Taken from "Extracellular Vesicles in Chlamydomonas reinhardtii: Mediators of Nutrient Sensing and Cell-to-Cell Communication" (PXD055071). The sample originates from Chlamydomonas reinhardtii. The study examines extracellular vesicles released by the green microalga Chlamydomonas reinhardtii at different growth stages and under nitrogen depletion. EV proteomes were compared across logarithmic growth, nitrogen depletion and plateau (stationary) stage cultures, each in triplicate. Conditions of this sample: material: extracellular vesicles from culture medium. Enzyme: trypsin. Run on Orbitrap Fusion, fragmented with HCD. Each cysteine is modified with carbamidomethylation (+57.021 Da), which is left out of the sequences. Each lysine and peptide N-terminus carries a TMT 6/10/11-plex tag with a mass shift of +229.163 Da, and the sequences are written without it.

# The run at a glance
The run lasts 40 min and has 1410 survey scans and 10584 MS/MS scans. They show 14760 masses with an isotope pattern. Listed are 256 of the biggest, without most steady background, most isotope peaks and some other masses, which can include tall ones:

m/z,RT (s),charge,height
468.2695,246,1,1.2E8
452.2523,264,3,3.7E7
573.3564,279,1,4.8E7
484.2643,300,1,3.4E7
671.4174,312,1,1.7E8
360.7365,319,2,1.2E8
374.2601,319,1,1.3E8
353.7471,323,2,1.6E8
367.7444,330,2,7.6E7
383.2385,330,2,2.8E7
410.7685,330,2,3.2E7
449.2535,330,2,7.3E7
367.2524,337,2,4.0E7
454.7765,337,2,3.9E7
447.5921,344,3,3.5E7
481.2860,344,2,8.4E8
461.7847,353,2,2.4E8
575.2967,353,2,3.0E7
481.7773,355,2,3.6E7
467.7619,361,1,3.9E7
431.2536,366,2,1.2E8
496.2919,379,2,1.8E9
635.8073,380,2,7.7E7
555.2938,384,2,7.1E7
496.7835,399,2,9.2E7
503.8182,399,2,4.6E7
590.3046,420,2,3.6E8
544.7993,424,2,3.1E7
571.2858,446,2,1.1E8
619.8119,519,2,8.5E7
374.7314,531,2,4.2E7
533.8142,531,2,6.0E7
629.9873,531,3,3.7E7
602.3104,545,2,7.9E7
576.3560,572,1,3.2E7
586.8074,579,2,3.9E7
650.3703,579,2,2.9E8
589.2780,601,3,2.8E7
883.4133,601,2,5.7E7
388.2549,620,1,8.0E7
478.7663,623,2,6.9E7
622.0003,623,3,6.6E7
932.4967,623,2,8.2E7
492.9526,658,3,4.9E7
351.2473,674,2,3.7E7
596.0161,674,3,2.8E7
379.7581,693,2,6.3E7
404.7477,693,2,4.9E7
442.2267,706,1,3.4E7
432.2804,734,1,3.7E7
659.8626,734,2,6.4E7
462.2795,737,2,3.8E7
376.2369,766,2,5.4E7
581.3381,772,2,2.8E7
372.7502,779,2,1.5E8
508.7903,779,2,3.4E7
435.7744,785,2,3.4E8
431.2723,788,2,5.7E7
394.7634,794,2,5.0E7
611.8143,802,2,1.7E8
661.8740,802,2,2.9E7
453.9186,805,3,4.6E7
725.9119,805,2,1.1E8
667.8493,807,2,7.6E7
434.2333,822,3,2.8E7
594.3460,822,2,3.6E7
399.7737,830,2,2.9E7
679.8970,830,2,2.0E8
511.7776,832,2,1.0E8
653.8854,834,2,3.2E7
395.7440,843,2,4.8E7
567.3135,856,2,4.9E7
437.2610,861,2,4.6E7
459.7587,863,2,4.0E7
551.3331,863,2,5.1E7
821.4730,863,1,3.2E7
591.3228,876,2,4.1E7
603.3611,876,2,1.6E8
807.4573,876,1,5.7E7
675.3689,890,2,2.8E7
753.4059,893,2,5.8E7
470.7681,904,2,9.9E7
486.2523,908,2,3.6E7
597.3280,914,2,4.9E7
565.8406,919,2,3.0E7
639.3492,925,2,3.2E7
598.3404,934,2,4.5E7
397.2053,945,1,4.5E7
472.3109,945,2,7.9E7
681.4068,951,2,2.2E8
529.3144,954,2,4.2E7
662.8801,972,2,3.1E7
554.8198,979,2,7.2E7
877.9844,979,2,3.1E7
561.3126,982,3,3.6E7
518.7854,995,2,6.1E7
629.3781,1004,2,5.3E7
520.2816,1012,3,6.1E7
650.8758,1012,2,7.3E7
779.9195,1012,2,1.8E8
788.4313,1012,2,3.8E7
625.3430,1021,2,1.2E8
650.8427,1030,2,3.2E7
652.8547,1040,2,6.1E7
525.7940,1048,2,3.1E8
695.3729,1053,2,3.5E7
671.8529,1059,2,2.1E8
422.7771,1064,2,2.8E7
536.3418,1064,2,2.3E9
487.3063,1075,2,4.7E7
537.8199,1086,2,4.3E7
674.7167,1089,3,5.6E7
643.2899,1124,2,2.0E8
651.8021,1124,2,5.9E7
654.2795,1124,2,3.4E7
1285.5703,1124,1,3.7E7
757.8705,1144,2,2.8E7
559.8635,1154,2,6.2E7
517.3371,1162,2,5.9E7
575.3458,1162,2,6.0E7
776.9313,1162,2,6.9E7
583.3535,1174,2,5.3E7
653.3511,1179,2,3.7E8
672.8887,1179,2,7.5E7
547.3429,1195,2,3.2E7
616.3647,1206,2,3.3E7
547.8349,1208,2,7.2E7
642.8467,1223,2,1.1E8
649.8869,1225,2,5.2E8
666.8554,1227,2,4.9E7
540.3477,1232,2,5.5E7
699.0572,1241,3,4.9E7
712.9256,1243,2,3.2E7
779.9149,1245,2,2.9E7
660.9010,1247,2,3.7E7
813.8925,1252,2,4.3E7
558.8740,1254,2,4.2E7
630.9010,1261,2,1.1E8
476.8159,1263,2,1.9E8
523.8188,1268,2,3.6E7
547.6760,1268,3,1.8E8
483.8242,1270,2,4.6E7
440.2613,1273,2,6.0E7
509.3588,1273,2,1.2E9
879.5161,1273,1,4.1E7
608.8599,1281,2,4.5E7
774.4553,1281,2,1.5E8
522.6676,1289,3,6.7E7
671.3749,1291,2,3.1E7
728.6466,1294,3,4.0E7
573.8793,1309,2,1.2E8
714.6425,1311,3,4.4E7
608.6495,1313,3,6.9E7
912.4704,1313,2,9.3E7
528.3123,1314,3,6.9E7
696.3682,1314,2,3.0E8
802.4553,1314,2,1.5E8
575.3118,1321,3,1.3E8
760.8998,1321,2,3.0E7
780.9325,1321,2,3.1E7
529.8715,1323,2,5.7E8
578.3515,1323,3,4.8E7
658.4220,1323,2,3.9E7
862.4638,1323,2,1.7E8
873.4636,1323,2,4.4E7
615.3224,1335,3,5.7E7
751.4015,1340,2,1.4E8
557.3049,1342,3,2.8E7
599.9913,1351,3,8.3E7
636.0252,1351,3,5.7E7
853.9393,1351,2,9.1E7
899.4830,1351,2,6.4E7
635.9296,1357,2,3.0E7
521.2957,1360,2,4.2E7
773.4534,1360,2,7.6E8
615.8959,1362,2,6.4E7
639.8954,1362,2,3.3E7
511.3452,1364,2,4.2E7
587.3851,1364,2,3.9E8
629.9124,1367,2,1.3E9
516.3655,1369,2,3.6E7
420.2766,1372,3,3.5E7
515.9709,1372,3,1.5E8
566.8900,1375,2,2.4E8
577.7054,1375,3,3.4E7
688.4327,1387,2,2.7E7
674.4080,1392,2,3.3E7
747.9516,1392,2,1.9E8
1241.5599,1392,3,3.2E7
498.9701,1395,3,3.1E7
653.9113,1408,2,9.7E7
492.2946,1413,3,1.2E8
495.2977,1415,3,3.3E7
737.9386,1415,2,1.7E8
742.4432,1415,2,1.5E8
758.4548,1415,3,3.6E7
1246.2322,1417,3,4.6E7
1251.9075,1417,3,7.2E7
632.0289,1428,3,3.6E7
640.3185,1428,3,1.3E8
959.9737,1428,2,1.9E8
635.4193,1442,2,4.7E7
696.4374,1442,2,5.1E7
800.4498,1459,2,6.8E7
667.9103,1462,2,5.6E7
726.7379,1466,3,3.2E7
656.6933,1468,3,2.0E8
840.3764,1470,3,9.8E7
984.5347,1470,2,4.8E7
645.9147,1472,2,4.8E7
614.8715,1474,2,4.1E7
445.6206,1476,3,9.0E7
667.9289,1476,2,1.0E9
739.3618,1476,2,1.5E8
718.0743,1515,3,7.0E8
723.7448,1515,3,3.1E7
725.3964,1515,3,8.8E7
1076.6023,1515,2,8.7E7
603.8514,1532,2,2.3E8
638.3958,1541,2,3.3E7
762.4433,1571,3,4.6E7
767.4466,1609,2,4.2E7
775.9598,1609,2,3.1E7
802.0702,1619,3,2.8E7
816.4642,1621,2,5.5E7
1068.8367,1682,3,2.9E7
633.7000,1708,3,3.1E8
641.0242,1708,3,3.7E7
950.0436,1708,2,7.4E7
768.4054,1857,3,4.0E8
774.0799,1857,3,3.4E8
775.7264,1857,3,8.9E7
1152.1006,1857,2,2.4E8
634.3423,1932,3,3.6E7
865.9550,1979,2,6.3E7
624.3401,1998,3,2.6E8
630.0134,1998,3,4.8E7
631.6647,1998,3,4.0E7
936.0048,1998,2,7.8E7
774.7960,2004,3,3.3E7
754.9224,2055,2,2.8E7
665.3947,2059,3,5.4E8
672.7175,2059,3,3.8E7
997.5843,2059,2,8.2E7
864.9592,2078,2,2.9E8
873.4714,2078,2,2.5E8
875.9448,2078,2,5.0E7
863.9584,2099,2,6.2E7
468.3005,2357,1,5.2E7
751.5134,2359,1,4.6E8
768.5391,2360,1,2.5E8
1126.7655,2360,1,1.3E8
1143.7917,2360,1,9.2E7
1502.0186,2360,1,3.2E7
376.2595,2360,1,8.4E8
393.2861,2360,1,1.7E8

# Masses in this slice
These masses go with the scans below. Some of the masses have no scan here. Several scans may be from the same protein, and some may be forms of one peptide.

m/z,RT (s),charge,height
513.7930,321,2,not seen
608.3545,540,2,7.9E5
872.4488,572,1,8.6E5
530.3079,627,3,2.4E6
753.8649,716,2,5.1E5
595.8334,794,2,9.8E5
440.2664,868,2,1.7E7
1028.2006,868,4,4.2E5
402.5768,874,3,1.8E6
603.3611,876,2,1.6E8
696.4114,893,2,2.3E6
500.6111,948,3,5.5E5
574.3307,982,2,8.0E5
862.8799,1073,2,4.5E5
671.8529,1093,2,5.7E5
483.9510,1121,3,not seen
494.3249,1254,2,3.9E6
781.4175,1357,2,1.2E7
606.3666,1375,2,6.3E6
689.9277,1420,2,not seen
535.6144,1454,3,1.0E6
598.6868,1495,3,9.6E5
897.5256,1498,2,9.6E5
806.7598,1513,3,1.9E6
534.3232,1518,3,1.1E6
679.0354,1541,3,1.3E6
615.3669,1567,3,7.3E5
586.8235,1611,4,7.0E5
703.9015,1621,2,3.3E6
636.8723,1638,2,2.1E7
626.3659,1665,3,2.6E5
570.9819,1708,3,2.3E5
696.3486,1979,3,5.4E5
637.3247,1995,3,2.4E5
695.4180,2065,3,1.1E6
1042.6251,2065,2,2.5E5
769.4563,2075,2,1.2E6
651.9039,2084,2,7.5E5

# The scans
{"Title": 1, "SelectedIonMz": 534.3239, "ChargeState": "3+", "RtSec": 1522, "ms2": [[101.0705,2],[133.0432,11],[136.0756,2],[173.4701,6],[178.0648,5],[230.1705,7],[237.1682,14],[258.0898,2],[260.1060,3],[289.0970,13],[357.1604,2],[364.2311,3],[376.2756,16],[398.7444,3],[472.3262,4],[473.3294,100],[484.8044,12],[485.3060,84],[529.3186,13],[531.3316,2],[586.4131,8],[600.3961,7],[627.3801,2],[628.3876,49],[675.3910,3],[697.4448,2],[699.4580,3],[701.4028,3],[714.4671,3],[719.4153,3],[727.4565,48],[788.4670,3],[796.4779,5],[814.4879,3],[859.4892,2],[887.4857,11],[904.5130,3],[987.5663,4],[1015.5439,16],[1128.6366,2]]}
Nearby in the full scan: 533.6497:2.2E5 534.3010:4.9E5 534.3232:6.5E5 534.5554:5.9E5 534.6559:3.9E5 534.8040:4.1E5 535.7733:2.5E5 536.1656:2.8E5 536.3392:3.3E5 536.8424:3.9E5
Assignment: ELGVVCQLPK (very high, 99%)
From: Obg-like ATPase 1 (CHLRE_02g104900v5, A8I495)
Fragment assignments:
101.0705,immonium Q
133.0432,immonium C(cam)
230.1705,cleaved tag
237.1682,y2^2+
260.1060,int(VC)
289.0970,int(CQ)
376.2756,y1
473.3294,y2
529.3186,b3
586.4131,y3
600.3961,a4
628.3876,b4
697.4448,y4-NH3
699.4580,a5
714.4671,y4
727.4565,b5
859.4892,a6
887.4857,b6
1015.5439,b7
1128.6366,b8

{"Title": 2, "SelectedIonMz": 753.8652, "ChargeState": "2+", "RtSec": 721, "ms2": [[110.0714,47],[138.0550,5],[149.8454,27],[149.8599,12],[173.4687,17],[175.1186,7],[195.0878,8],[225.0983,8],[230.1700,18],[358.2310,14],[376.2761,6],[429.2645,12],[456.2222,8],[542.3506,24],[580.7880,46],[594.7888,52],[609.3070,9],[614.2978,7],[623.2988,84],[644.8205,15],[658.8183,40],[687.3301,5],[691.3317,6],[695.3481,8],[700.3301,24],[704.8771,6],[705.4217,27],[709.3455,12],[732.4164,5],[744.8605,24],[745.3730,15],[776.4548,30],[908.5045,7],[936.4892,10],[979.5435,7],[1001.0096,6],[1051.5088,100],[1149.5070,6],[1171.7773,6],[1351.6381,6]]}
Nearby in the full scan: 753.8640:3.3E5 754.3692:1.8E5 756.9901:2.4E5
Assignment: QALYACDHGATA (very high, 99%)
From: Phosphatase PP2A regulatory subunit A/Splicing factor 3B subunit 1-like HEAT repeat domain-containing protein (CHLRE_11g477300v5, A0A2K3D8G0)
Fragment assignments:
110.0714,immonium H
195.0878,int(HG)
230.1700,cleaved tag
358.2310,b1
429.2645,b2
456.2222,y5
542.3506,b3
594.7888,b8^2+
614.2978,b9-H2O^2+
623.2988,b9^2+
658.8183,b10^2+
700.3301,b11-H2O^2+
705.4217,b4
709.3455,b11^2+
744.8605,precursor-H2O^2+
776.4548,b5
936.4892,b6
1051.5088,b7
1149.5070,y11

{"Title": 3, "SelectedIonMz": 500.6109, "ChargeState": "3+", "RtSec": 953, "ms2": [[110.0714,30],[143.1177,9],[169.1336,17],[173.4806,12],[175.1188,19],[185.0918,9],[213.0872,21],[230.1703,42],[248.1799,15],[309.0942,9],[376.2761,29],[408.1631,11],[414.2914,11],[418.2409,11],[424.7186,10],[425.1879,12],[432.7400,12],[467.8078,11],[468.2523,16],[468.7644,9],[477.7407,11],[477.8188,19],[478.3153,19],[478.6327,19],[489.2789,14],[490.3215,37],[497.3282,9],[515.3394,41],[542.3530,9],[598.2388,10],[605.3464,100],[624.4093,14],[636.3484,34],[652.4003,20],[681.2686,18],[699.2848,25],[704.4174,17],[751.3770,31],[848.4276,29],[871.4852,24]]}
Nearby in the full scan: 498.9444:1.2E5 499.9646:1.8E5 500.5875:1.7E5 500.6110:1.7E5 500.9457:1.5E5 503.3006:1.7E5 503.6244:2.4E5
Assignment: LATHPDFAAATR (very high, 99%)
From: Uncharacterized protein (CHLRE_06g278098v5, A0A2K3DNT9)
Fragment assignments:
110.0714,immonium H
175.1188,y1
230.1703,cleaved tag
414.2914,b2
418.2409,y4
424.7186,y8^2+
432.7400,b6^2+
489.2789,y5
497.3282,b3-H2O
515.3394,b3
636.3484,y6
652.4003,b4
751.3770,y7
848.4276,y8

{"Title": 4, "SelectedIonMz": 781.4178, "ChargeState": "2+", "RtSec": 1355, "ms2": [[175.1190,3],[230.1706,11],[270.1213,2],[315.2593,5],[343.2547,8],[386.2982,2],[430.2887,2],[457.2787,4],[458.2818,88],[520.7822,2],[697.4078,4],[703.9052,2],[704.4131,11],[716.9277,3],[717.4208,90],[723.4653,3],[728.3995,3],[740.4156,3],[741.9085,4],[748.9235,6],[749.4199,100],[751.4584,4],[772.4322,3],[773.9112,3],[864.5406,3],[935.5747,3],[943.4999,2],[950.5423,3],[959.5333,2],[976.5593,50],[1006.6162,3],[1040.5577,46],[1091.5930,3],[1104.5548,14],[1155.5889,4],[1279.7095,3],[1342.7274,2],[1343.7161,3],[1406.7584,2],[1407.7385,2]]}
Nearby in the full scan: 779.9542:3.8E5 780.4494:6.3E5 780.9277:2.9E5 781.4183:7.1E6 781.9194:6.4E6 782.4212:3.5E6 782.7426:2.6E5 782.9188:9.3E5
Assignment: LDPPVLAAM[Oxidation]M[Oxidation]SR (very high, 99%)
From: EF-hand domain-containing protein (CHLRE_03g200050v5, A8IXR0)
Fragment assignments:
175.1190,y1
230.1706,cleaved tag
315.2593,a1
343.2547,b1
430.2887,a2
458.2818,b2
723.4653,a5
749.4199,precursor-CH4SO^2+
751.4584,b5
864.5406,b6
935.5747,b7
943.4999,y9-CH4SO
1006.6162,b8
1040.5577,y10-CH4SO
1104.5548,y10
1155.5889,y11-CH4SO

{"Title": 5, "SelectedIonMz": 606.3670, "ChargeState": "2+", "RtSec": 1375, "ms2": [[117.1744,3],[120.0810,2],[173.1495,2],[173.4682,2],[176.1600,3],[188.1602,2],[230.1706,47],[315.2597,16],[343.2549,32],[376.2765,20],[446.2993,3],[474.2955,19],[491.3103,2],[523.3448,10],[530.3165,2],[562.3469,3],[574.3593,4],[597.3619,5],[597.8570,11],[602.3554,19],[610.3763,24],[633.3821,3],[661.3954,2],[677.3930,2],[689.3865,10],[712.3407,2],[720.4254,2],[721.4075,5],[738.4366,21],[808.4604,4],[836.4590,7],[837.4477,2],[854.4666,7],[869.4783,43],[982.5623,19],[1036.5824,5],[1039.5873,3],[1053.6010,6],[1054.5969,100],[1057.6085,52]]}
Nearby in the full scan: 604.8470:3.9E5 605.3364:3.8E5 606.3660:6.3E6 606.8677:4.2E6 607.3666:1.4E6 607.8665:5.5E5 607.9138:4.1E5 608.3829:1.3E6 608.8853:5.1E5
Assignment: LMGASFK (low, 55%)
Fragment assignments:
120.0810,immonium F
230.1706,cleaved tag
315.2597,a1
343.2549,b1
376.2765,y1
446.2993,a2
474.2955,b2
523.3448,y2
574.3593,a4
597.3619,precursor-H2O^2+
597.8570,precursor-NH3^2+
602.3554,b4
610.3763,y3
661.3954,a5
689.3865,b5
720.4254,y5-H2O
721.4075,y5-NH3
738.4366,y5
808.4604,a6
836.4590,b6
869.4783,y6

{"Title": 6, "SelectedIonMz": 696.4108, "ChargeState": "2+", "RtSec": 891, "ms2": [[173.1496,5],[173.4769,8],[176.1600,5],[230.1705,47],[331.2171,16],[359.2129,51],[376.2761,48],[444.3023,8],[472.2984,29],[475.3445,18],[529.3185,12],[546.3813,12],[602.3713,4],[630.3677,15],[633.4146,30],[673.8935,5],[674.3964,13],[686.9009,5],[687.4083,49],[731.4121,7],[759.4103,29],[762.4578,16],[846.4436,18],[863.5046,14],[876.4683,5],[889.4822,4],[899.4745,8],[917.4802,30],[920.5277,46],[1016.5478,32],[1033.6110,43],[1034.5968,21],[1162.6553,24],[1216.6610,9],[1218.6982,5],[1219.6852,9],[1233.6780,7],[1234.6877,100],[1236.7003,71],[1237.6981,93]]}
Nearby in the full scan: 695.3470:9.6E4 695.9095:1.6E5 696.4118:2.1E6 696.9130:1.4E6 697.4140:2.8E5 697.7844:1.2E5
Assignment: ELGTESAVK (very high, 99%)
From: Obg-like ATPase 1 (CHLRE_02g104900v5, A8I495)
Fragment assignments:
230.1705,cleaved tag
331.2171,a1
359.2129,b1
376.2761,y1
444.3023,a2
472.2984,b2
475.3445,y2
529.3185,b3
546.3813,y3
602.3713,a4
630.3677,b4
633.4146,y4
687.4083,precursor-H2O^2+
731.4121,a5
759.4103,b5
762.4578,y5
846.4436,b6
863.5046,y6
889.4822,a7
899.4745,b7-H2O
917.4802,b7
920.5277,y7
1016.5478,b8
1033.6110,y8

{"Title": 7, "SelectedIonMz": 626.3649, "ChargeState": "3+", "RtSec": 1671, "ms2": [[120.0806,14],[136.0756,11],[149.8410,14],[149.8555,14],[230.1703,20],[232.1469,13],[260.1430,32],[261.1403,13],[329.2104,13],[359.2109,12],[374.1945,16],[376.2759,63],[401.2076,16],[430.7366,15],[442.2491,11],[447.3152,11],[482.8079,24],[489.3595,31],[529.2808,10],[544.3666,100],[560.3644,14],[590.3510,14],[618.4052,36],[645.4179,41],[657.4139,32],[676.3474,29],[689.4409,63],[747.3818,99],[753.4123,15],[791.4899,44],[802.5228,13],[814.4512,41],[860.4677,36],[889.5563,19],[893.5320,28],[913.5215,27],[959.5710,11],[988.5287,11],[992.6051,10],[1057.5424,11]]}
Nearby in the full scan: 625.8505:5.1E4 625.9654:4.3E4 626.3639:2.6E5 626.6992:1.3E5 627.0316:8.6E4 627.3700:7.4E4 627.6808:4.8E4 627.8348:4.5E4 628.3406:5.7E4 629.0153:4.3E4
Assignment: SGSSGAAIQSLAELK (very high, 99%)
From: S1 motif domain-containing protein (CHLRE_10g428750v5, A0A2K3D9Q2)
Fragment assignments:
230.1703,cleaved tag
376.2759,y1
489.3595,y2
618.4052,y3
676.3474,b6
689.4409,y4
747.3818,b7
802.5228,y5
860.4677,b8
889.5563,y6
988.5287,b9
1057.5424,b10-H2O

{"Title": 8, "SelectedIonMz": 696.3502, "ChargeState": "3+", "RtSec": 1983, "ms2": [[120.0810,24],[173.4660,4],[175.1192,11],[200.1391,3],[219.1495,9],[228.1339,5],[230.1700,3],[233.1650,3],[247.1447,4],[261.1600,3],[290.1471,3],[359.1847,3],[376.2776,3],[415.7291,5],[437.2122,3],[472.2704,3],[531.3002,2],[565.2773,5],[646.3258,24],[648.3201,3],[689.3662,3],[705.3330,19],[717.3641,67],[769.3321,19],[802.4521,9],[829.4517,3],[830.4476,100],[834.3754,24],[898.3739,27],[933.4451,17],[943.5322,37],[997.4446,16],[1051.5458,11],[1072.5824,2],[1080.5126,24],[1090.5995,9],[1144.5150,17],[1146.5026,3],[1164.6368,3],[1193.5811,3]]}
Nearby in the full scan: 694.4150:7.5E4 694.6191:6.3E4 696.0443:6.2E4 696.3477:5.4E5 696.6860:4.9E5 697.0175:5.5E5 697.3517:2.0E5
Assignment: TAEDALIFVEGM[Oxidation]QFDR (very high, 99%)
From: Uncharacterized protein (CHLRE_07g339150v5, A8ITH8)
Fragment assignments:
120.0810,immonium F
175.1192,y1
219.1495,int(FV-CO)
230.1700,cleaved tag
233.1650,int(IF-CO)
247.1447,int(FV)
261.1600,int(IF)
290.1471,y2
437.2122,y3
531.3002,b3
565.2773,y4
646.3258,b4
689.3662,a5
705.3330,y6-CH4SO
717.3641,b5
769.3321,y6
802.4521,a6
830.4476,b6
834.3754,y7-CH4SO
898.3739,y7
933.4451,y8-CH4SO
943.5322,b7
997.4446,y8
1072.5824,b8-H2O
1080.5126,y9-CH4SO
1090.5995,b8
1144.5150,y9

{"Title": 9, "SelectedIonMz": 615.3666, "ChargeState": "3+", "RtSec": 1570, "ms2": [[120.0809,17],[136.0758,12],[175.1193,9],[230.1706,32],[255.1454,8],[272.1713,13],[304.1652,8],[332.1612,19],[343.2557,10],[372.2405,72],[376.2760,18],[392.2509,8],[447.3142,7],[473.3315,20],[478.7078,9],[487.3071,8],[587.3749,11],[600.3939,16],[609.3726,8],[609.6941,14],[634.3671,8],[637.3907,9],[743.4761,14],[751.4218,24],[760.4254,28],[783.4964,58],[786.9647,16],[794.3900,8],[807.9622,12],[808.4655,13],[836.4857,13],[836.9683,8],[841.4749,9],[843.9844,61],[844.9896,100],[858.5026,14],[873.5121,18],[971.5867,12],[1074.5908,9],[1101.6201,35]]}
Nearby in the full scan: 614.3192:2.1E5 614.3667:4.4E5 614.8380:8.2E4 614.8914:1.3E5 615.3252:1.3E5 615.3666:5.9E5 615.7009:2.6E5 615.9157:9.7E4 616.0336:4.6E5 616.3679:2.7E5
Assignment: LGSLCIIDNKPR (very high, 99%)
From: Protein kinase domain-containing protein (CHLRE_17g739250v5, A0A2K3CRL8)
Fragment assignments:
175.1193,y1
230.1706,cleaved tag
255.1454,y2-NH3
272.1713,y2
343.2557,b1
372.2405,y4^2+
487.3071,b3
600.3939,b4
609.6941,precursor-NH3^3+
743.4761,y4
751.4218,y11^2+
760.4254,b5
786.9647,b10^2+
841.4749,y5-NH3
858.5026,y5
873.5121,b6
971.5867,y6
1101.6201,b8

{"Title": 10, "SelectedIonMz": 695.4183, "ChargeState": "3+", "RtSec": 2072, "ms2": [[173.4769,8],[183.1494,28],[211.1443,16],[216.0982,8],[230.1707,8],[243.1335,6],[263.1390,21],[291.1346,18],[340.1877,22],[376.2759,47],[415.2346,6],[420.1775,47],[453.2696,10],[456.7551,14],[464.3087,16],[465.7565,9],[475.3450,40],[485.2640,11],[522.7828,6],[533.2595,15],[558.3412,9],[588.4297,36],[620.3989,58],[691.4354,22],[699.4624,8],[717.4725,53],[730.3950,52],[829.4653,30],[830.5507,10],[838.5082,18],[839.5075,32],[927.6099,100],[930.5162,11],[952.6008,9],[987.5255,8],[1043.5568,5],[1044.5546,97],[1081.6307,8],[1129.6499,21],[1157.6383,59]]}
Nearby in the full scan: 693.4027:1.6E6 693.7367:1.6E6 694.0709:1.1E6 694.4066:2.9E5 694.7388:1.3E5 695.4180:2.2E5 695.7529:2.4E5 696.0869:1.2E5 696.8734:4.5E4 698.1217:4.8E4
Assignment: TGGLGDVTGGLPIELVK (very high, 99%)
From: Starch synthase, chloroplastic/amyloplastic (CHLRE_17g721500v5, A0A2K3CQC6)
Fragment assignments:
183.1494,int(LP-CO)
211.1443,int(LP)
216.0982,int(TGG)
230.1707,cleaved tag
243.1335,int(IE)
340.1877,int(PIE)
376.2759,y1
453.2696,int(LPIE)
464.3087,y6^2+
475.3450,y2
558.3412,b4
588.4297,y3
699.4624,y4-H2O
717.4725,y4
730.3950,b6
829.4653,b7
830.5507,y5
927.6099,y6
930.5162,b8
987.5255,b9
1044.5546,b10
1129.6499,a11
1157.6383,b11

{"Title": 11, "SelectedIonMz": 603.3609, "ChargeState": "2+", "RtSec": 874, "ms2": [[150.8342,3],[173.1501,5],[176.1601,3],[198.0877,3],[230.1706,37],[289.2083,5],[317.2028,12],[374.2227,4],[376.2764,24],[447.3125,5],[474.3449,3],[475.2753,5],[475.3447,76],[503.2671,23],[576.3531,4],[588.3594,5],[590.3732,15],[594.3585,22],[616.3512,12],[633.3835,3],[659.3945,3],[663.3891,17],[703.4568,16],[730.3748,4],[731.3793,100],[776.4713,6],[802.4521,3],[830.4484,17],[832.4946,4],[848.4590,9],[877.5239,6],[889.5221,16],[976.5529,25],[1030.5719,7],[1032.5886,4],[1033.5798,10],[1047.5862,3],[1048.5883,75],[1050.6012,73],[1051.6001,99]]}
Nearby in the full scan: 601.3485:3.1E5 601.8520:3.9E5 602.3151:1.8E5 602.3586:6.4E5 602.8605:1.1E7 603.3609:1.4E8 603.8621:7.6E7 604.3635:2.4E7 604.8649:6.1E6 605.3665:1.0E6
Assignment: SGELDVK (very high, 99%)
From: EF-hand domain-containing protein (CHLRE_03g200050v5, A8IXR0)
Fragment assignments:
230.1706,cleaved tag
289.2083,a1
317.2028,b1
374.2227,b2
376.2764,y1
475.2753,a3
475.3447,y2
503.2671,b3
588.3594,a4
590.3732,y3
594.3585,precursor-H2O^2+
616.3512,b4
703.4568,y4
731.3793,b5
802.4521,a6
830.4484,b6
832.4946,y5
889.5221,y6

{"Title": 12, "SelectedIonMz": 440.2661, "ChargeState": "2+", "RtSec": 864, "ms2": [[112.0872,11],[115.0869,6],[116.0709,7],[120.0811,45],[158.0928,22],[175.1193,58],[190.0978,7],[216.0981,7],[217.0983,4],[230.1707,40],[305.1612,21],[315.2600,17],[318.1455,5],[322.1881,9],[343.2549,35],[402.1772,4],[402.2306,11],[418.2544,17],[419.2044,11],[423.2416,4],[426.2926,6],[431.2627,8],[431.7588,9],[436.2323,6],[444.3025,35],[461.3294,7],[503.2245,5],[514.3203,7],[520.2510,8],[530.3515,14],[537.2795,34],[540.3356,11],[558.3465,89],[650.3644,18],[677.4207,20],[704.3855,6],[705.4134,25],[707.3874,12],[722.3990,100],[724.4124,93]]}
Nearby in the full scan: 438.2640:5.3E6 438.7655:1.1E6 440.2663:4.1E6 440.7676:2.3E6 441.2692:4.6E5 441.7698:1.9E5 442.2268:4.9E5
Assignment: not identified

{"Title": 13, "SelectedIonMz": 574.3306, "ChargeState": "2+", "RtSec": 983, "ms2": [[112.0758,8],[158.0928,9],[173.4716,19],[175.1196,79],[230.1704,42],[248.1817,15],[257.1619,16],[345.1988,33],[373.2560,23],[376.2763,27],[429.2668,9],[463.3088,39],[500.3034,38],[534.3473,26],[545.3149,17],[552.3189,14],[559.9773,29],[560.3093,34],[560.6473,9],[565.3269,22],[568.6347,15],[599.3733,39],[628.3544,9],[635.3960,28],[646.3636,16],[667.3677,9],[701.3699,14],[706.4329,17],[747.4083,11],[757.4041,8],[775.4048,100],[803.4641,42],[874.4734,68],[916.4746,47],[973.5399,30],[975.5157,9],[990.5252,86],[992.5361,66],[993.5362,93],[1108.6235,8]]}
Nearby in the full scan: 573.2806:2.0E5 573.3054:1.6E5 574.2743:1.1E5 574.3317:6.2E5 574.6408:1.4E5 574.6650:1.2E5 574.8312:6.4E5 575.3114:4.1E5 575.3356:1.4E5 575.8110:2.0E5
Assignment: DSLTEVVR (very high, 99%)
From: NADP-dependent glyceraldehyde-3-phosphate dehydrogenase (CHLRE_12g556600v5, A0A2K3D5S6)
Fragment assignments:
158.0928,y1-NH3
175.1196,y1
230.1704,cleaved tag
257.1619,y2-NH3
345.1988,b1
373.2560,y3
545.3149,b3
565.3269,precursor-H2O^2+
628.3544,b4-H2O
646.3636,b4
747.4083,a5
775.4048,b5
803.4641,y7
874.4734,b6
973.5399,b7

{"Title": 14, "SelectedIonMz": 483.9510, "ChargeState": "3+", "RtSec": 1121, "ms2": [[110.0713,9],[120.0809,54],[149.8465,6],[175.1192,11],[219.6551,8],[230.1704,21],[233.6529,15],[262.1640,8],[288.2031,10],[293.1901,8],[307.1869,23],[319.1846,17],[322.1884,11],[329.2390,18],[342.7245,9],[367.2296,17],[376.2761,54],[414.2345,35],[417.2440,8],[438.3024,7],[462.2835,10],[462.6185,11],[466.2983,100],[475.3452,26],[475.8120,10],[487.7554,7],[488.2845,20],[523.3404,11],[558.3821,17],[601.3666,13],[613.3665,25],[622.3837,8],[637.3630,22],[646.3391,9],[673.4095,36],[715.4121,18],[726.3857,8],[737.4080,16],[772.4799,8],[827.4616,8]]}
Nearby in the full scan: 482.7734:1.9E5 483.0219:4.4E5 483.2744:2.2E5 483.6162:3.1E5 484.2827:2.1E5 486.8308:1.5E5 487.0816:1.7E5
Assignment: VHFVDM[Oxidation]VK with an M+1 precursor (very high, 99%)
From: Glycosyl transferase CAP10 domain-containing protein (CHLRE_09g413900v5, A0A2K3DFT8)
Fragment assignments:
110.0713,immonium H
120.0809,immonium F
230.1704,cleaved tag
233.6529,b2^2+
307.1869,b3^2+
329.2390,b1
376.2761,y1
414.2345,b5^2+
438.3024,a2
462.2835,precursor-CH4SO^3+
462.6185,precursor-CH4SO^3+ isotope
466.2983,b2
475.3452,y2
487.7554,b6^2+
558.3821,y3-CH4SO
613.3665,b3
622.3837,y3
673.4095,y4-CH4SO
737.4080,y4
772.4799,y5-CH4SO
827.4616,b5

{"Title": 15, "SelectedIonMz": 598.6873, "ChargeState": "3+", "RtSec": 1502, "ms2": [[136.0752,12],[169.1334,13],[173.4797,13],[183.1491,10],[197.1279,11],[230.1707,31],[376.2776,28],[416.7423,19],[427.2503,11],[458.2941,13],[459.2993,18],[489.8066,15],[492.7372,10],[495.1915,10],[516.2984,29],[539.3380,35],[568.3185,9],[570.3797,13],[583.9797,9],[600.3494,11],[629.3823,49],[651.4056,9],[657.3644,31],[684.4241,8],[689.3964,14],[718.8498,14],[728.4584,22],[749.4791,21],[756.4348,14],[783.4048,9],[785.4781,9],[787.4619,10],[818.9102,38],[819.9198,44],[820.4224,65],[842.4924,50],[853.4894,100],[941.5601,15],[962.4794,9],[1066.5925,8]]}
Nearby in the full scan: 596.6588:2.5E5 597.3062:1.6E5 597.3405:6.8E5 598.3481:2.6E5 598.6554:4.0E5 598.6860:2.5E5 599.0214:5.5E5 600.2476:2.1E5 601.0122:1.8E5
Assignment: TGQIVNVPVGPGTLGR (very high, 99%)
From: ATP synthase subunit alpha (atpA, Q96550)
Fragment assignments:
230.1707,cleaved tag
427.2503,y9^2+
516.2984,b3
600.3494,y6
629.3823,b4
657.3644,y7
728.4584,b5
756.4348,y8
842.4924,b6
853.4894,y9
941.5601,b7
1066.5925,y11

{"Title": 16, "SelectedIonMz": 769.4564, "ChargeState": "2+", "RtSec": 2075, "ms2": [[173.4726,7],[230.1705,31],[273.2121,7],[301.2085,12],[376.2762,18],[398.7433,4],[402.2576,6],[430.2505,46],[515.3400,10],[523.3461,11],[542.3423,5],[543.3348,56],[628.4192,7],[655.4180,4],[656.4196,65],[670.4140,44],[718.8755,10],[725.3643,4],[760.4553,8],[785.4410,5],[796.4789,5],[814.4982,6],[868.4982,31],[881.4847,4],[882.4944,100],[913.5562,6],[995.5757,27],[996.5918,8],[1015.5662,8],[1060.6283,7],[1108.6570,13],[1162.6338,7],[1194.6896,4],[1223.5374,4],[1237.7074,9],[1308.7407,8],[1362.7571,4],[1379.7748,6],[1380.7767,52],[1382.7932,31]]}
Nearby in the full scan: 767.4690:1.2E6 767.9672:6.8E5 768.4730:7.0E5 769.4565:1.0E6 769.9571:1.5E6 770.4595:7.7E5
Assignment: AEILPDFFK (very high, 99%)
From: Uncharacterized protein (CHLRE_12g494100v5, A0A2K3D1T9)
Fragment assignments:
230.1705,cleaved tag
273.2121,a1
301.2085,b1
376.2762,y1
402.2576,a2
430.2505,b2
515.3400,a3
523.3461,y2
543.3348,b3
656.4196,b4
670.4140,y3
760.4553,precursor-H2O^2+
785.4410,y4
868.4982,b6
882.4944,y5
995.5757,y6
1015.5662,b7
1108.6570,y7
1162.6338,b8
1237.7074,y8

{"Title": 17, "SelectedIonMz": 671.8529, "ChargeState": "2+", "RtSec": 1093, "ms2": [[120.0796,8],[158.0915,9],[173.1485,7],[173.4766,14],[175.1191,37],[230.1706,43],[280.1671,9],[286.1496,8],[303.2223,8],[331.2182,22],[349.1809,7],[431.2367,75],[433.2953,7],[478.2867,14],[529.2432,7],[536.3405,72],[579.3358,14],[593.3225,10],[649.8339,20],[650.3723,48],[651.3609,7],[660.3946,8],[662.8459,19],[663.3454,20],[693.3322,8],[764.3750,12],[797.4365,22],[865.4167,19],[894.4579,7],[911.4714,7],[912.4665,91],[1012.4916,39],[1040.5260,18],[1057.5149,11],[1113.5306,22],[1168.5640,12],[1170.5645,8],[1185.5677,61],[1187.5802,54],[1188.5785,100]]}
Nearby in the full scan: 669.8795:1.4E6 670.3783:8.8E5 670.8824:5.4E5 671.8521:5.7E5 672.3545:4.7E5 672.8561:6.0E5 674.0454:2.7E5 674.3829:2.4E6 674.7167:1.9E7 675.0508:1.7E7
Assignment: TFTAFDQQR (very high, 99%)
From: EF-hand domain-containing protein (CHLRE_03g200050v5, A8IXR0)
Fragment assignments:
120.0796,immonium F
158.0915,y1-NH3
175.1191,y1
230.1706,cleaved tag
286.1496,y2-NH3
303.2223,a1
331.2182,b1
431.2367,y3
478.2867,b2
579.3358,b3
650.3723,b4
662.8459,precursor-H2O^2+
663.3454,precursor-NH3^2+
693.3322,y5
764.3750,y6
797.4365,b5
865.4167,y7
894.4579,b6-H2O
912.4665,b6
1012.4916,y8
1040.5260,b7

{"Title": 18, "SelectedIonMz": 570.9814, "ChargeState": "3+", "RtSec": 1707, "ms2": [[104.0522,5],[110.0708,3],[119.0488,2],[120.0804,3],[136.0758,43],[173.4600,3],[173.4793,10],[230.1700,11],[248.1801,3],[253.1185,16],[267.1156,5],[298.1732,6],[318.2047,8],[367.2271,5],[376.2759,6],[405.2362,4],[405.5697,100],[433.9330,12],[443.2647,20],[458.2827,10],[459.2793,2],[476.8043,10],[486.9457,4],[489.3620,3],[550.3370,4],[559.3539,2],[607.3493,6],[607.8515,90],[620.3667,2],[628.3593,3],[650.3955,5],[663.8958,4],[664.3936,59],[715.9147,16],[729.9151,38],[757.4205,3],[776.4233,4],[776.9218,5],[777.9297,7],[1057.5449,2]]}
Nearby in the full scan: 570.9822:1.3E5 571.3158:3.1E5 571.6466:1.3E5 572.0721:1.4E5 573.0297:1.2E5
Assignment: LDHKFDLMYA (very high, 99%)
From: Tubulin alpha-1 chain (TUBA1, P09204) (or a close relative)
Fragment assignments:
104.0522,immonium M
110.0708,immonium H
120.0804,immonium F
136.0758,immonium Y
230.1700,cleaved tag
253.1185,y2
298.1732,b3^2+
458.2827,b2
476.8043,b4^2+
550.3370,b5^2+
607.8515,b6^2+
664.3936,b7^2+
729.9151,b8^2+
757.4205,int(DHKF)

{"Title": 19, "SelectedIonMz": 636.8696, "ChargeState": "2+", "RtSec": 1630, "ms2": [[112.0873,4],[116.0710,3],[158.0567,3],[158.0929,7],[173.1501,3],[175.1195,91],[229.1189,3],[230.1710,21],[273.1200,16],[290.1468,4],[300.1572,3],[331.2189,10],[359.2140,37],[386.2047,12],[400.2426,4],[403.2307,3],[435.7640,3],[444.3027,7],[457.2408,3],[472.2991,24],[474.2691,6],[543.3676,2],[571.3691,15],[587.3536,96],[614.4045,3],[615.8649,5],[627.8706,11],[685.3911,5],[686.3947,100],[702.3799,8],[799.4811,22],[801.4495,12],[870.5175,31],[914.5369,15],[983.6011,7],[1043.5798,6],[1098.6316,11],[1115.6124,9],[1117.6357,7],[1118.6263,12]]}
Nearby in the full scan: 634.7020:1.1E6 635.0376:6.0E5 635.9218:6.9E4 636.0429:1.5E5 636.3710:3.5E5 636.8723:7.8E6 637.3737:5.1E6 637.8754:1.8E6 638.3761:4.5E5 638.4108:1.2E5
Assignment: EIVDLALDR (very high, 99%)
From: Tubulin alpha-1 chain (TUBA1, P09204) (or a close relative)
Fragment assignments:
112.0873,immonium R-NH3
158.0929,y1-NH3
175.1195,y1
229.1189,int(DL)
230.1710,cleaved tag
273.1200,y2-NH3
290.1468,y2
300.1572,int(DLA)
331.2189,a1
359.2140,b1
386.2047,y3-NH3
403.2307,y3
444.3027,a2
457.2408,y4-NH3
472.2991,b2
474.2691,y4
543.3676,a3
571.3691,b3
587.3536,y5
627.8706,precursor-H2O^2+
686.3947,b4
702.3799,y6
799.4811,b5
801.4495,y7
870.5175,b6
914.5369,y8
983.6011,b7
1098.6316,b8

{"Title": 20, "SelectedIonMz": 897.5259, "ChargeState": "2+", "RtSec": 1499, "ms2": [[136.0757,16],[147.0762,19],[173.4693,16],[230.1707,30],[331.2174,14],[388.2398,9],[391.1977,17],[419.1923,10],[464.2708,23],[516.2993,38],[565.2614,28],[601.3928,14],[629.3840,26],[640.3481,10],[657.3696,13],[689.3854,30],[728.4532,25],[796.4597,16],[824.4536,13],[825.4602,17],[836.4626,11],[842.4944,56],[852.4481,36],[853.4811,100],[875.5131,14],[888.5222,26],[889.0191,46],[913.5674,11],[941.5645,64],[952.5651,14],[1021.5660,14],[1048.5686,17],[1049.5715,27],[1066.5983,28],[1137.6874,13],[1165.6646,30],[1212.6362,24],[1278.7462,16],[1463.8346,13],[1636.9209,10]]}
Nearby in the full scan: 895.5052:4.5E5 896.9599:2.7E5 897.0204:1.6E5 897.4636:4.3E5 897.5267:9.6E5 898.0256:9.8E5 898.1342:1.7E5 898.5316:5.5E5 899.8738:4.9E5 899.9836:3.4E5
The same neutral mass as scan 15, at another charge and at about the same time. Shared peaks include that scan's b3, b4, b5, b6, b7, y7, y9 and y11.
Assignment: TGQIVNVPVGPGTLGR (very high, 99%)
From: ATP synthase subunit alpha (atpA, Q96550)
Fragment assignments:
230.1707,cleaved tag
331.2174,b1
388.2398,b2
516.2993,b3
629.3840,b4
640.3481,y7-NH3
657.3696,y7
728.4532,b5
825.4602,b6-NH3
836.4626,y9-NH3
842.4944,b6
853.4811,y9
888.5222,precursor-H2O^2+
889.0191,precursor-NH3^2+
913.5674,a7
941.5645,b7
952.5651,y10
1049.5715,y11-NH3
1066.5983,y11
1137.6874,b9
1165.6646,y12
1278.7462,y13
1463.8346,y15

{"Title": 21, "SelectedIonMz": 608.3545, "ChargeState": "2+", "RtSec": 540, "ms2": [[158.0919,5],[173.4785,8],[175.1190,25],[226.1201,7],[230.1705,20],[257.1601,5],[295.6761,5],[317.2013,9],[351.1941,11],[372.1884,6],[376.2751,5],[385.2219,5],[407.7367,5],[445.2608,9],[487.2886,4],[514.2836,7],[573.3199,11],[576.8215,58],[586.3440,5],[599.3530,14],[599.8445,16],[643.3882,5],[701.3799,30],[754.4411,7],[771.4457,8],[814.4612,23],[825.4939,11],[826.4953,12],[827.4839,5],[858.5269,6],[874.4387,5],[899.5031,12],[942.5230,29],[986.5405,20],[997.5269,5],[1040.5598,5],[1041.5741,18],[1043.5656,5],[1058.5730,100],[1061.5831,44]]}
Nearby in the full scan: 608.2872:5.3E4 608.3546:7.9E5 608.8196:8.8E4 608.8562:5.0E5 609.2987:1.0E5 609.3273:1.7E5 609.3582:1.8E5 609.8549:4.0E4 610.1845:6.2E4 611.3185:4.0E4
Assignment: SQQQLQVR (very high, 99%)
From: Uncharacterized protein (CHLRE_06g278098v5, A0A2K3DNT9)
Fragment assignments:
158.0919,y1-NH3
175.1190,y1
230.1705,cleaved tag
257.1601,y2-NH3
317.2013,b1
385.2219,y3-NH3
445.2608,b2
573.3199,b3
599.3530,precursor-H2O^2+
599.8445,precursor-NH3^2+
643.3882,y5
701.3799,b4
771.4457,y6
814.4612,b5
899.5031,y7
942.5230,b6

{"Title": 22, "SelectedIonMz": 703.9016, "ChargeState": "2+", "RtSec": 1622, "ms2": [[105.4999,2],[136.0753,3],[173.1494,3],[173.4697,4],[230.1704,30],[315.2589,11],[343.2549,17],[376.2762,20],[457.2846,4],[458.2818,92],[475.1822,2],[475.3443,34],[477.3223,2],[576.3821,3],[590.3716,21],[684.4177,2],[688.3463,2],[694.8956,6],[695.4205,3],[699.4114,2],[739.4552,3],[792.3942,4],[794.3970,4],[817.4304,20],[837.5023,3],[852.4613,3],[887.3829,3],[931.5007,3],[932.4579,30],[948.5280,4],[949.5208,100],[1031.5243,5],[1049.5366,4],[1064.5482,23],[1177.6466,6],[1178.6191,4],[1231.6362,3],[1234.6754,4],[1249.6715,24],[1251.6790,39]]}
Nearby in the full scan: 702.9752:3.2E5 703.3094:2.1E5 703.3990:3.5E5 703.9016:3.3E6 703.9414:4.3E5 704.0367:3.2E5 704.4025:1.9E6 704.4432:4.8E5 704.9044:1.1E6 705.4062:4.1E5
Assignment: IDPFDDVK (very high, 99%)
From: Protein kinase domain-containing protein (CHLRE_17g739250v5, A0A2K3CRL8)
Fragment assignments:
230.1704,cleaved tag
315.2589,a1
343.2549,b1
376.2762,y1
458.2818,b2
475.1822,int(DPFD)
475.3443,y2
590.3716,y3
694.8956,precursor-H2O^2+
817.4304,b5
852.4613,y5
932.4579,b6
949.5208,y6
1031.5243,b7
1064.5482,y7

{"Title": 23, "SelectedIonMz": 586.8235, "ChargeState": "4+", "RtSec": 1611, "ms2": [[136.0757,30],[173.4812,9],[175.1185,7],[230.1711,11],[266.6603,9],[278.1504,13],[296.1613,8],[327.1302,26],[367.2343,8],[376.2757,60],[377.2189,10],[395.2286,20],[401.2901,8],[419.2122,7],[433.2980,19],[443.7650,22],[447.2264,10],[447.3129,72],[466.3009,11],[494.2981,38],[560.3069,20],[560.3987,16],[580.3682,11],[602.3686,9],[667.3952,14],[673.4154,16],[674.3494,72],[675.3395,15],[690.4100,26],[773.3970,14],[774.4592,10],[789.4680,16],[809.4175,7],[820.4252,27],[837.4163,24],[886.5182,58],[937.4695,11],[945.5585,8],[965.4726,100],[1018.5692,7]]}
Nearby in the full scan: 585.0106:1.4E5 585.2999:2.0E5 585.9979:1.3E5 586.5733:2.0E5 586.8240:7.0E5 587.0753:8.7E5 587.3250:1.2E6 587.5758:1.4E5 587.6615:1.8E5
Assignment: CGINYQPPTVVPGGDLAK (very high, 99%)
From: Tubulin alpha-1 chain (TUBA1, P09204)
Fragment assignments:
136.0757,immonium Y
230.1711,cleaved tag
278.1504,int(PPT-H2O)
296.1613,int(PPT)
327.1302,int(PGGD)
376.2757,y1
395.2286,int(PPTV)
443.7650,y7^2+
447.2264,b2
447.3129,y2
494.2981,int(PPTVV)
560.3069,b3
560.3987,y3
674.3494,b4
690.4100,y12^2+
789.4680,y6
809.4175,a5
837.4163,b5
886.5182,y7
965.4726,b6

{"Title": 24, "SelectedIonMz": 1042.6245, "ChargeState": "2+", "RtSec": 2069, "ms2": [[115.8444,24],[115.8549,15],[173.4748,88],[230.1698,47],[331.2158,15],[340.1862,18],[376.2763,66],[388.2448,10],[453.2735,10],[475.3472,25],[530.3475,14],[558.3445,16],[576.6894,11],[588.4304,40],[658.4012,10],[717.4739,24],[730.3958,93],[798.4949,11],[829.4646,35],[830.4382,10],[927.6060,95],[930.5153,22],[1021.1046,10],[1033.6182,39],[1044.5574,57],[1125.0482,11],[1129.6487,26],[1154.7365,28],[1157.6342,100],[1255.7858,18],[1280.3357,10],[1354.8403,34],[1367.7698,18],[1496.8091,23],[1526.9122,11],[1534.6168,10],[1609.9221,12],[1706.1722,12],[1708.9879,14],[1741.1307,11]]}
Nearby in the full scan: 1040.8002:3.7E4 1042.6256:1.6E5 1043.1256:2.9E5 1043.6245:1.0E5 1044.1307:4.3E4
The same neutral mass as scan 10, at another charge and at about the same time. Recurring here: scan 10's b8, b10, b11, y1, y2, y3, y4 and y6.
Assignment: TGGLGDVTGGLPIELVK (very high, 99%)
From: Starch synthase, chloroplastic/amyloplastic (CHLRE_17g721500v5, A0A2K3CQC6)
Fragment assignments:
230.1698,cleaved tag
331.2158,b1
340.1862,int(PIE)
376.2763,y1
388.2448,b2
453.2735,int(LPIE)
475.3472,y2
558.3445,b4
588.4304,y3
717.4739,y4
730.3958,b6
829.4646,b7
927.6060,y6
930.5153,b8
1033.6182,precursor-H2O^2+
1044.5574,b10
1129.6487,a11
1154.7365,y9
1157.6342,b11
1255.7858,y10
1354.8403,y11
1367.7698,b13
1496.8091,b14
1526.9122,y13
1609.9221,b15
1708.9879,b16

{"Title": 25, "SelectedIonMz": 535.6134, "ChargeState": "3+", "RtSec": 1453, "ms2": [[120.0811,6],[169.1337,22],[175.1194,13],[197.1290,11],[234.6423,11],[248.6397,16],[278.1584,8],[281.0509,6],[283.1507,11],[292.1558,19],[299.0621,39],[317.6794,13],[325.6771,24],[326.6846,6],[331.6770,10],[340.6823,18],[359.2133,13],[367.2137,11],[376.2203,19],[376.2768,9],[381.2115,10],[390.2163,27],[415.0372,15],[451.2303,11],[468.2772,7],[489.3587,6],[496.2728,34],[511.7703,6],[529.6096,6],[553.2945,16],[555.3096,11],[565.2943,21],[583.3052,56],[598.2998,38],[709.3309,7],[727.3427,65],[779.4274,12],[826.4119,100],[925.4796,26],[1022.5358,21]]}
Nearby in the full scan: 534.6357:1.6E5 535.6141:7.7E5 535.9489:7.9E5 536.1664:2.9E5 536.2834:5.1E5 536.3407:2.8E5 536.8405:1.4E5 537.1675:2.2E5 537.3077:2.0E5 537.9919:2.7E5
Assignment: EHSPVVEFFER (very high, 99%)
From: Glycosyl transferase CAP10 domain-containing protein (CHLRE_09g413900v5, A0A2K3DFT8)
Fragment assignments:
120.0811,immonium F
169.1337,int(PV-CO)
175.1194,y1
197.1290,int(PV)
248.6397,b2^2+
283.1507,b3-H2O^2+
292.1558,b3^2+
331.6770,b4-H2O^2+
340.6823,b4^2+
359.2133,b1
381.2115,b5-H2O^2+
390.2163,b5^2+
451.2303,y3
468.2772,a2
496.2728,b2
511.7703,y8^2+
529.6096,precursor-H2O^3+
555.3096,a3
565.2943,b3-H2O
583.3052,b3
598.2998,y4
709.3309,y5-H2O
727.3427,y5
779.4274,b5
826.4119,y6
925.4796,y7
1022.5358,y8

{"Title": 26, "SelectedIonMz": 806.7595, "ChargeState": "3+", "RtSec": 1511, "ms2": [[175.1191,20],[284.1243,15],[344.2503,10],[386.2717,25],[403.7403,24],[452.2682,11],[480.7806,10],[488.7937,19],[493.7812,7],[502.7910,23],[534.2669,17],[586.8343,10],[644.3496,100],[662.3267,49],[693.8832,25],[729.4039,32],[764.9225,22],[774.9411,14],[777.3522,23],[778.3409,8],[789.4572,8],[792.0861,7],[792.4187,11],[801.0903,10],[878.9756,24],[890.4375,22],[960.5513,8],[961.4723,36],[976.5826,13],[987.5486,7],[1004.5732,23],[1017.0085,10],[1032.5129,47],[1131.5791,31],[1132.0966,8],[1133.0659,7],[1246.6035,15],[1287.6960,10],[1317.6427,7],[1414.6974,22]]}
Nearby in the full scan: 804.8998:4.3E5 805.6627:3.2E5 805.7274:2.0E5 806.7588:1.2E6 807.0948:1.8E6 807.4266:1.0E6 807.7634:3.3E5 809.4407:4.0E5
Assignment: RPPPEPTPADVAALDQPFDR (very high, 99%)
From: Uncharacterized protein (CHLRE_09g401650v5, A8J1I7)
Fragment assignments:
175.1191,y1
284.1243,int(PAD)
386.2717,b1
403.7403,b5^2+
452.2682,b6^2+
493.7812,b7-H2O^2+
502.7910,b7^2+
534.2669,y4
586.8343,b9^2+
644.3496,b10^2+
662.3267,y5
693.8832,b11^2+
729.4039,b12^2+
764.9225,b13^2+
777.3522,y6
801.0903,precursor-NH3^3+
878.9756,b15^2+
890.4375,y7
961.4723,y8
976.5826,a7
987.5486,b7-NH3
1004.5732,b7
1017.0085,y19^2+
1032.5129,y9
1131.5791,y10
1246.6035,y11
1287.6960,b10
1317.6427,y12
1414.6974,y13

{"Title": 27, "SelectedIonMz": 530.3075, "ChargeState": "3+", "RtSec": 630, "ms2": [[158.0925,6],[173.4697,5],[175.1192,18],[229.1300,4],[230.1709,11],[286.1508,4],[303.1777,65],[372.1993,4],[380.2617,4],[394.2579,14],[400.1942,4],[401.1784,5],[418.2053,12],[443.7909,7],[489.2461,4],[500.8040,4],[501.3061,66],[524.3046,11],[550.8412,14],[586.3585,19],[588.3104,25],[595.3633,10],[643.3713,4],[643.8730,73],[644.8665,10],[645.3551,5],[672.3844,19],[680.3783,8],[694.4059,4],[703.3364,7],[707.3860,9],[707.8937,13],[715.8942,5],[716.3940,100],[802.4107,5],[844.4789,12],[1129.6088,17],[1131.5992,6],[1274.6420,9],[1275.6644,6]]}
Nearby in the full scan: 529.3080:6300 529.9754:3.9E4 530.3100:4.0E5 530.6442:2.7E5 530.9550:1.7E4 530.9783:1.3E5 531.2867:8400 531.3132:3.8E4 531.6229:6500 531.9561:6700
Assignment: ALVKDDGEGAR (moderate, 80%)
From: S1 motif domain-containing protein (CHLRE_10g428750v5, A0A2K3D9Q2), if the peptide is right
Fragment assignments:
158.0925,y1-NH3
175.1192,y1
229.1300,y2-NH3
230.1709,cleaved tag
286.1508,y3-NH3
303.1777,y3
489.2461,y5
524.3046,precursor-H2O^3+
550.8412,b6^2+
588.3104,y9^2+
643.8730,b8^2+
644.8665,y10^2+
672.3844,b9^2+
707.8937,b10^2+

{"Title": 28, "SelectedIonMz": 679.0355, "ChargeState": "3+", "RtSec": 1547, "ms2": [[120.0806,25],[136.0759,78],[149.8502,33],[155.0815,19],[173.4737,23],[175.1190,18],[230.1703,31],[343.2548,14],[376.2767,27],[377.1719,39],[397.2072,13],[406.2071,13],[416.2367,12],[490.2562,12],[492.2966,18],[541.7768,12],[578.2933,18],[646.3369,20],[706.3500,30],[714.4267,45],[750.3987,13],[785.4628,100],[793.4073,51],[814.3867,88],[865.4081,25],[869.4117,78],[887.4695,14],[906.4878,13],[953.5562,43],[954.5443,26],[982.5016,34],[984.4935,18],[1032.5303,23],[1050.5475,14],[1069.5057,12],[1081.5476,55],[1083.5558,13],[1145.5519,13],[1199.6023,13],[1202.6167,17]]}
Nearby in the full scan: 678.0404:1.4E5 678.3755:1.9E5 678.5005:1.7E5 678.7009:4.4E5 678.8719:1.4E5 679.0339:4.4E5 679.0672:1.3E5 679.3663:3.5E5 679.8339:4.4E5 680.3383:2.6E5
Assignment: IIEEAPAPGLPEEFHR with an M+1 precursor (high, 90%)
From: Uncharacterized protein (CHLRE_06g278098v5, A0A2K3DNT9)
Fragment assignments:
120.0806,immonium F
175.1190,y1
230.1703,cleaved tag
343.2548,b1
397.2072,int(GLPE)
714.4267,b4
785.4628,b5
814.3867,y6
953.5562,b7
984.4935,y8
1081.5476,y9

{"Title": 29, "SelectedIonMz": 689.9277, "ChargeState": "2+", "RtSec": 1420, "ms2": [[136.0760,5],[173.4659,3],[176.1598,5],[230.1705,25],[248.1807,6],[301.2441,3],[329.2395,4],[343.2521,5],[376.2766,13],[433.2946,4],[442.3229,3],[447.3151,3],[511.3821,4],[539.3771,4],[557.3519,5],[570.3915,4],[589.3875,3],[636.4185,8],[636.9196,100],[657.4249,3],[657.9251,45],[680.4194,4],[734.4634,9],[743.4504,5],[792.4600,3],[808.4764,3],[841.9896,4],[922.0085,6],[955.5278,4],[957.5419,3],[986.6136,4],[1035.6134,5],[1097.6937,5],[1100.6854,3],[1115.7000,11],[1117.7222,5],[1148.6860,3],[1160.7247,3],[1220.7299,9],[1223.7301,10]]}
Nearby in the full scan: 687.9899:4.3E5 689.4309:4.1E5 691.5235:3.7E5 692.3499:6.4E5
Assignment: LVQVTMTK with an M+1 precursor (very low, 25%)
From: Probable sodium/sulfate cotransporter 3 (SLT3, A8IHV3), if the peptide is right
Fragment assignments:
230.1705,cleaved tag
343.2521,b1
376.2766,y1
442.3229,b2
570.3915,b3
680.4194,precursor-H2O^2+
808.4764,y5
1035.6134,y7

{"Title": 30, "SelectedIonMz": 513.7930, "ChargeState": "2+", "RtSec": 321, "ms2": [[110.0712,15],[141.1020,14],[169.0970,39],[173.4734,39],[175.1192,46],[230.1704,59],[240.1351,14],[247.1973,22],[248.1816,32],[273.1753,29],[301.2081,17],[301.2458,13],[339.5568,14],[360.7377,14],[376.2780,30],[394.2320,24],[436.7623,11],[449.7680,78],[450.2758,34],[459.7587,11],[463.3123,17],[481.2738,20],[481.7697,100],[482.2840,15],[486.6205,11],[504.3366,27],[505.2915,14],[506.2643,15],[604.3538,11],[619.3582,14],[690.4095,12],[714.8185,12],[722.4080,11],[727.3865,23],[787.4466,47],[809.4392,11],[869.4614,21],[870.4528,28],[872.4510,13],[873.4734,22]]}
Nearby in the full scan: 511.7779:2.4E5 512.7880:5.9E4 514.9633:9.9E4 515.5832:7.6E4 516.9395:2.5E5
Assignment: not identified

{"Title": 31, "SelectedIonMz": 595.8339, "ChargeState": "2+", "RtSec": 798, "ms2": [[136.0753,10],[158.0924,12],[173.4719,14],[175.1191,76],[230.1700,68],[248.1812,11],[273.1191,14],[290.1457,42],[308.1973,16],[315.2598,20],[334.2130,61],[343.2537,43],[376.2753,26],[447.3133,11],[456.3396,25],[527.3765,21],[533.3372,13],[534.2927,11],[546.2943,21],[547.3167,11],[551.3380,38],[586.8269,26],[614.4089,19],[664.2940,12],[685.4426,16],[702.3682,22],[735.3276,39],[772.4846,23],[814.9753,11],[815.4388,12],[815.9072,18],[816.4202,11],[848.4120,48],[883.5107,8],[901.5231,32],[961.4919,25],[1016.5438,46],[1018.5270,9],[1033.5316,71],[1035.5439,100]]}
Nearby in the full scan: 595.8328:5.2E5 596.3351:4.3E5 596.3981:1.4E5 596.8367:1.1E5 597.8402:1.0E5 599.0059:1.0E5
Assignment: LIASASEDR (very high, 99%)
From: Nephrocystin 3-like N-terminal domain-containing protein (CHLRE_04g222000v5, A0A2K3DUD7)
Fragment assignments:
158.0924,y1-NH3
175.1191,y1
230.1700,cleaved tag
273.1191,y2-NH3
290.1457,y2
315.2598,a1
343.2537,b1
456.3396,b2
527.3765,b3
586.8269,precursor-H2O^2+
614.4089,b4
664.2940,y6
685.4426,b5
735.3276,y7
772.4846,b6
848.4120,y8
883.5107,b7-H2O
901.5231,b7
1016.5438,b8

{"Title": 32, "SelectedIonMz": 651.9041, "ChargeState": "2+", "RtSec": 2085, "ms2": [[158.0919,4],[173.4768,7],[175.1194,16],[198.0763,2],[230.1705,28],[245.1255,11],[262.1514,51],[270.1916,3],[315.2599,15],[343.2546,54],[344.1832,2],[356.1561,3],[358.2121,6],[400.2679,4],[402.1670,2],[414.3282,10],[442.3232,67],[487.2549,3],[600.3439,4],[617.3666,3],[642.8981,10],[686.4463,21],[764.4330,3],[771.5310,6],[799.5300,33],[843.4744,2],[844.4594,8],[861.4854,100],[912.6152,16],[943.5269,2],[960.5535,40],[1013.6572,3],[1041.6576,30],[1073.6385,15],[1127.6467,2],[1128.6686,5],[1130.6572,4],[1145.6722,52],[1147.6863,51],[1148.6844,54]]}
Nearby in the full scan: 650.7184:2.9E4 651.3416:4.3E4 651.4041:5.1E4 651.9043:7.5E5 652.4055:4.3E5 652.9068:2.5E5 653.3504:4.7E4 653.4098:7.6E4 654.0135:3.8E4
Assignment: LVPFLLESR (very high, 99%)
From: DJ-1/PfpI domain-containing protein (CHLRE_01g004950v5, A8JFZ4)
Fragment assignments:
158.0919,y1-NH3
175.1194,y1
230.1705,cleaved tag
245.1255,y2-NH3
262.1514,y2
315.2599,a1
343.2546,b1
358.2121,int(PFL)
414.3282,a2
442.3232,b2
487.2549,y4-NH3
600.3439,int(PFLLE)
617.3666,y5
642.8981,precursor-H2O^2+
686.4463,b4
764.4330,y6
771.5310,a5
799.5300,b5
843.4744,y7-H2O
844.4594,y7-NH3
861.4854,y7
912.6152,b6
943.5269,y8-NH3
960.5535,y8
1013.6572,a7
1041.6576,b7

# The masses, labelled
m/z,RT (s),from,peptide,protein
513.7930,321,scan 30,unknown,-
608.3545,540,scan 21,SQQQLQVR,Uncharacterized protein (A0A2K3DNT9)
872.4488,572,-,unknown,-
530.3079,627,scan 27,ALVKDDGEGAR (uncertain),"S1 motif domain-containing protein (A0A2K3D9Q2), if the peptide is right"
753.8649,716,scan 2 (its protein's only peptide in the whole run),QALYACDHGATA,Phosphatase PP2A regulatory subunit A/Splicing factor 3B subunit 1-like HEAT repeat domain-containing protein (A0A2K3D8G0) (rests on one peptide)
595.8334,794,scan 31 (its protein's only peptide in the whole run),LIASASEDR,Nephrocystin 3-like N-terminal domain-containing protein (A0A2K3DUD7) (rests on one peptide)
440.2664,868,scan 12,unknown,-
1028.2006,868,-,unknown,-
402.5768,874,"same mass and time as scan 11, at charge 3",SGELDVK,EF-hand domain-containing protein (A8IXR0)
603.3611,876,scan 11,SGELDVK,EF-hand domain-containing protein (A8IXR0)
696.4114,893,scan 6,ELGTESAVK,Obg-like ATPase 1 (A8I495)
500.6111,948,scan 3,LATHPDFAAATR,Uncharacterized protein (A0A2K3DNT9)
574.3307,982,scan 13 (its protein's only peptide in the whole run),DSLTEVVR,NADP-dependent glyceraldehyde-3-phosphate dehydrogenase (A0A2K3D5S6) (rests on one peptide)
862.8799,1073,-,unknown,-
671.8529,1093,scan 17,TFTAFDQQR,EF-hand domain-containing protein (A8IXR0)
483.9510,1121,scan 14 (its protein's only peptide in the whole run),VHFVDM[Oxidation]VK with an M+1 precursor,Glycosyl transferase CAP10 domain-containing protein (A0A2K3DFT8) (rests on one peptide)
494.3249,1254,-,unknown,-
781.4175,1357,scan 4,LDPPVLAAM[Oxidation]M[Oxidation]SR,EF-hand domain-containing protein (A8IXR0)
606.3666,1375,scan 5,LMGASFK (uncertain),-
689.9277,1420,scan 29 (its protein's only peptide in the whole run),LVQVTMTK with an M+1 precursor (only a guess),"SLT3, if the peptide is right (rests on one peptide)"
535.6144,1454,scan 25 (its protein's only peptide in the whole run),EHSPVVEFFER,Glycosyl transferase CAP10 domain-containing protein (A0A2K3DFT8) (rests on one peptide)
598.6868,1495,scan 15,TGQIVNVPVGPGTLGR,atpA
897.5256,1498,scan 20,TGQIVNVPVGPGTLGR,atpA
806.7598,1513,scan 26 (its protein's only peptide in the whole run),RPPPEPTPADVAALDQPFDR,Uncharacterized protein (A8J1I7) (rests on one peptide)
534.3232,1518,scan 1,ELGVVCQLPK,Obg-like ATPase 1 (A8I495)
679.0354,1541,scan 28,IIEEAPAPGLPEEFHR with an M+1 precursor,Uncharacterized protein (A0A2K3DNT9)
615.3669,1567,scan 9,LGSLCIIDNKPR,Protein kinase domain-containing protein (A0A2K3CRL8)
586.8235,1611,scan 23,CGINYQPPTVVPGGDLAK,TUBA1
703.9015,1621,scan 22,IDPFDDVK,Protein kinase domain-containing protein (A0A2K3CRL8)
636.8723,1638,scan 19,EIVDLALDR,TUBA1 (or a close relative)
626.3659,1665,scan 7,SGSSGAAIQSLAELK,S1 motif domain-containing protein (A0A2K3D9Q2)
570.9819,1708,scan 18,LDHKFDLMYA,TUBA1 (or a close relative)
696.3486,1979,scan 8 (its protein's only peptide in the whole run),TAEDALIFVEGM[Oxidation]QFDR,Uncharacterized protein (A8ITH8) (rests on one peptide)
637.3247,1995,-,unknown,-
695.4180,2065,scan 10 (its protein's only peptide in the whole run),TGGLGDVTGGLPIELVK,"Starch synthase, chloroplastic/amyloplastic (A0A2K3CQC6) (rests on one peptide)"
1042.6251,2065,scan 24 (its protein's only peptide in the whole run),TGGLGDVTGGLPIELVK,"Starch synthase, chloroplastic/amyloplastic (A0A2K3CQC6) (rests on one peptide)"
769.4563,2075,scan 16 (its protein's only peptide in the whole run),AEILPDFFK,Uncharacterized protein (A0A2K3D1T9) (rests on one peptide)
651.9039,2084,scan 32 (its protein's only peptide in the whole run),LVPFLLESR,DJ-1/PfpI domain-containing protein (A8JFZ4) (rests on one peptide)

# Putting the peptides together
- Scans 1 and 6: 2 peptides of Obg-like ATPase 1 (CHLRE_02g104900v5, A8I495). These scans cover residues 281-290 and 351-359 of its 391 residues.
- Scans 3, 21 and 28: 3 peptides of Uncharacterized protein (CHLRE_06g278098v5, A0A2K3DNT9). These scans cover residues 238-253, 327-334 and 434-445 of its 790 residues.
- Scans 4, 11 and 17: 3 peptides of EF-hand domain-containing protein (CHLRE_03g200050v5, A8IXR0). These scans cover residues 16-22, 101-112 and 139-147 of its 166 residues.
- Scans 9 and 22: 2 peptides of Protein kinase domain-containing protein (CHLRE_17g739250v5, A0A2K3CRL8). These scans cover residues 198-209 and 434-441 of its 742 residues.
- Scans 14 and 25: 2 peptides of Glycosyl transferase CAP10 domain-containing protein (CHLRE_09g413900v5, A0A2K3DFT8). These scans cover residues 238-245 and 313-323 of its 427 residues.
- Scans 18, 19 and 23: 3 peptides of Tubulin alpha-1 chain (TUBA1, P09204). These scans cover residues 113-121, 353-370 and 391-400 of its 451 residues. 2 of the peptides could also come from a close relative.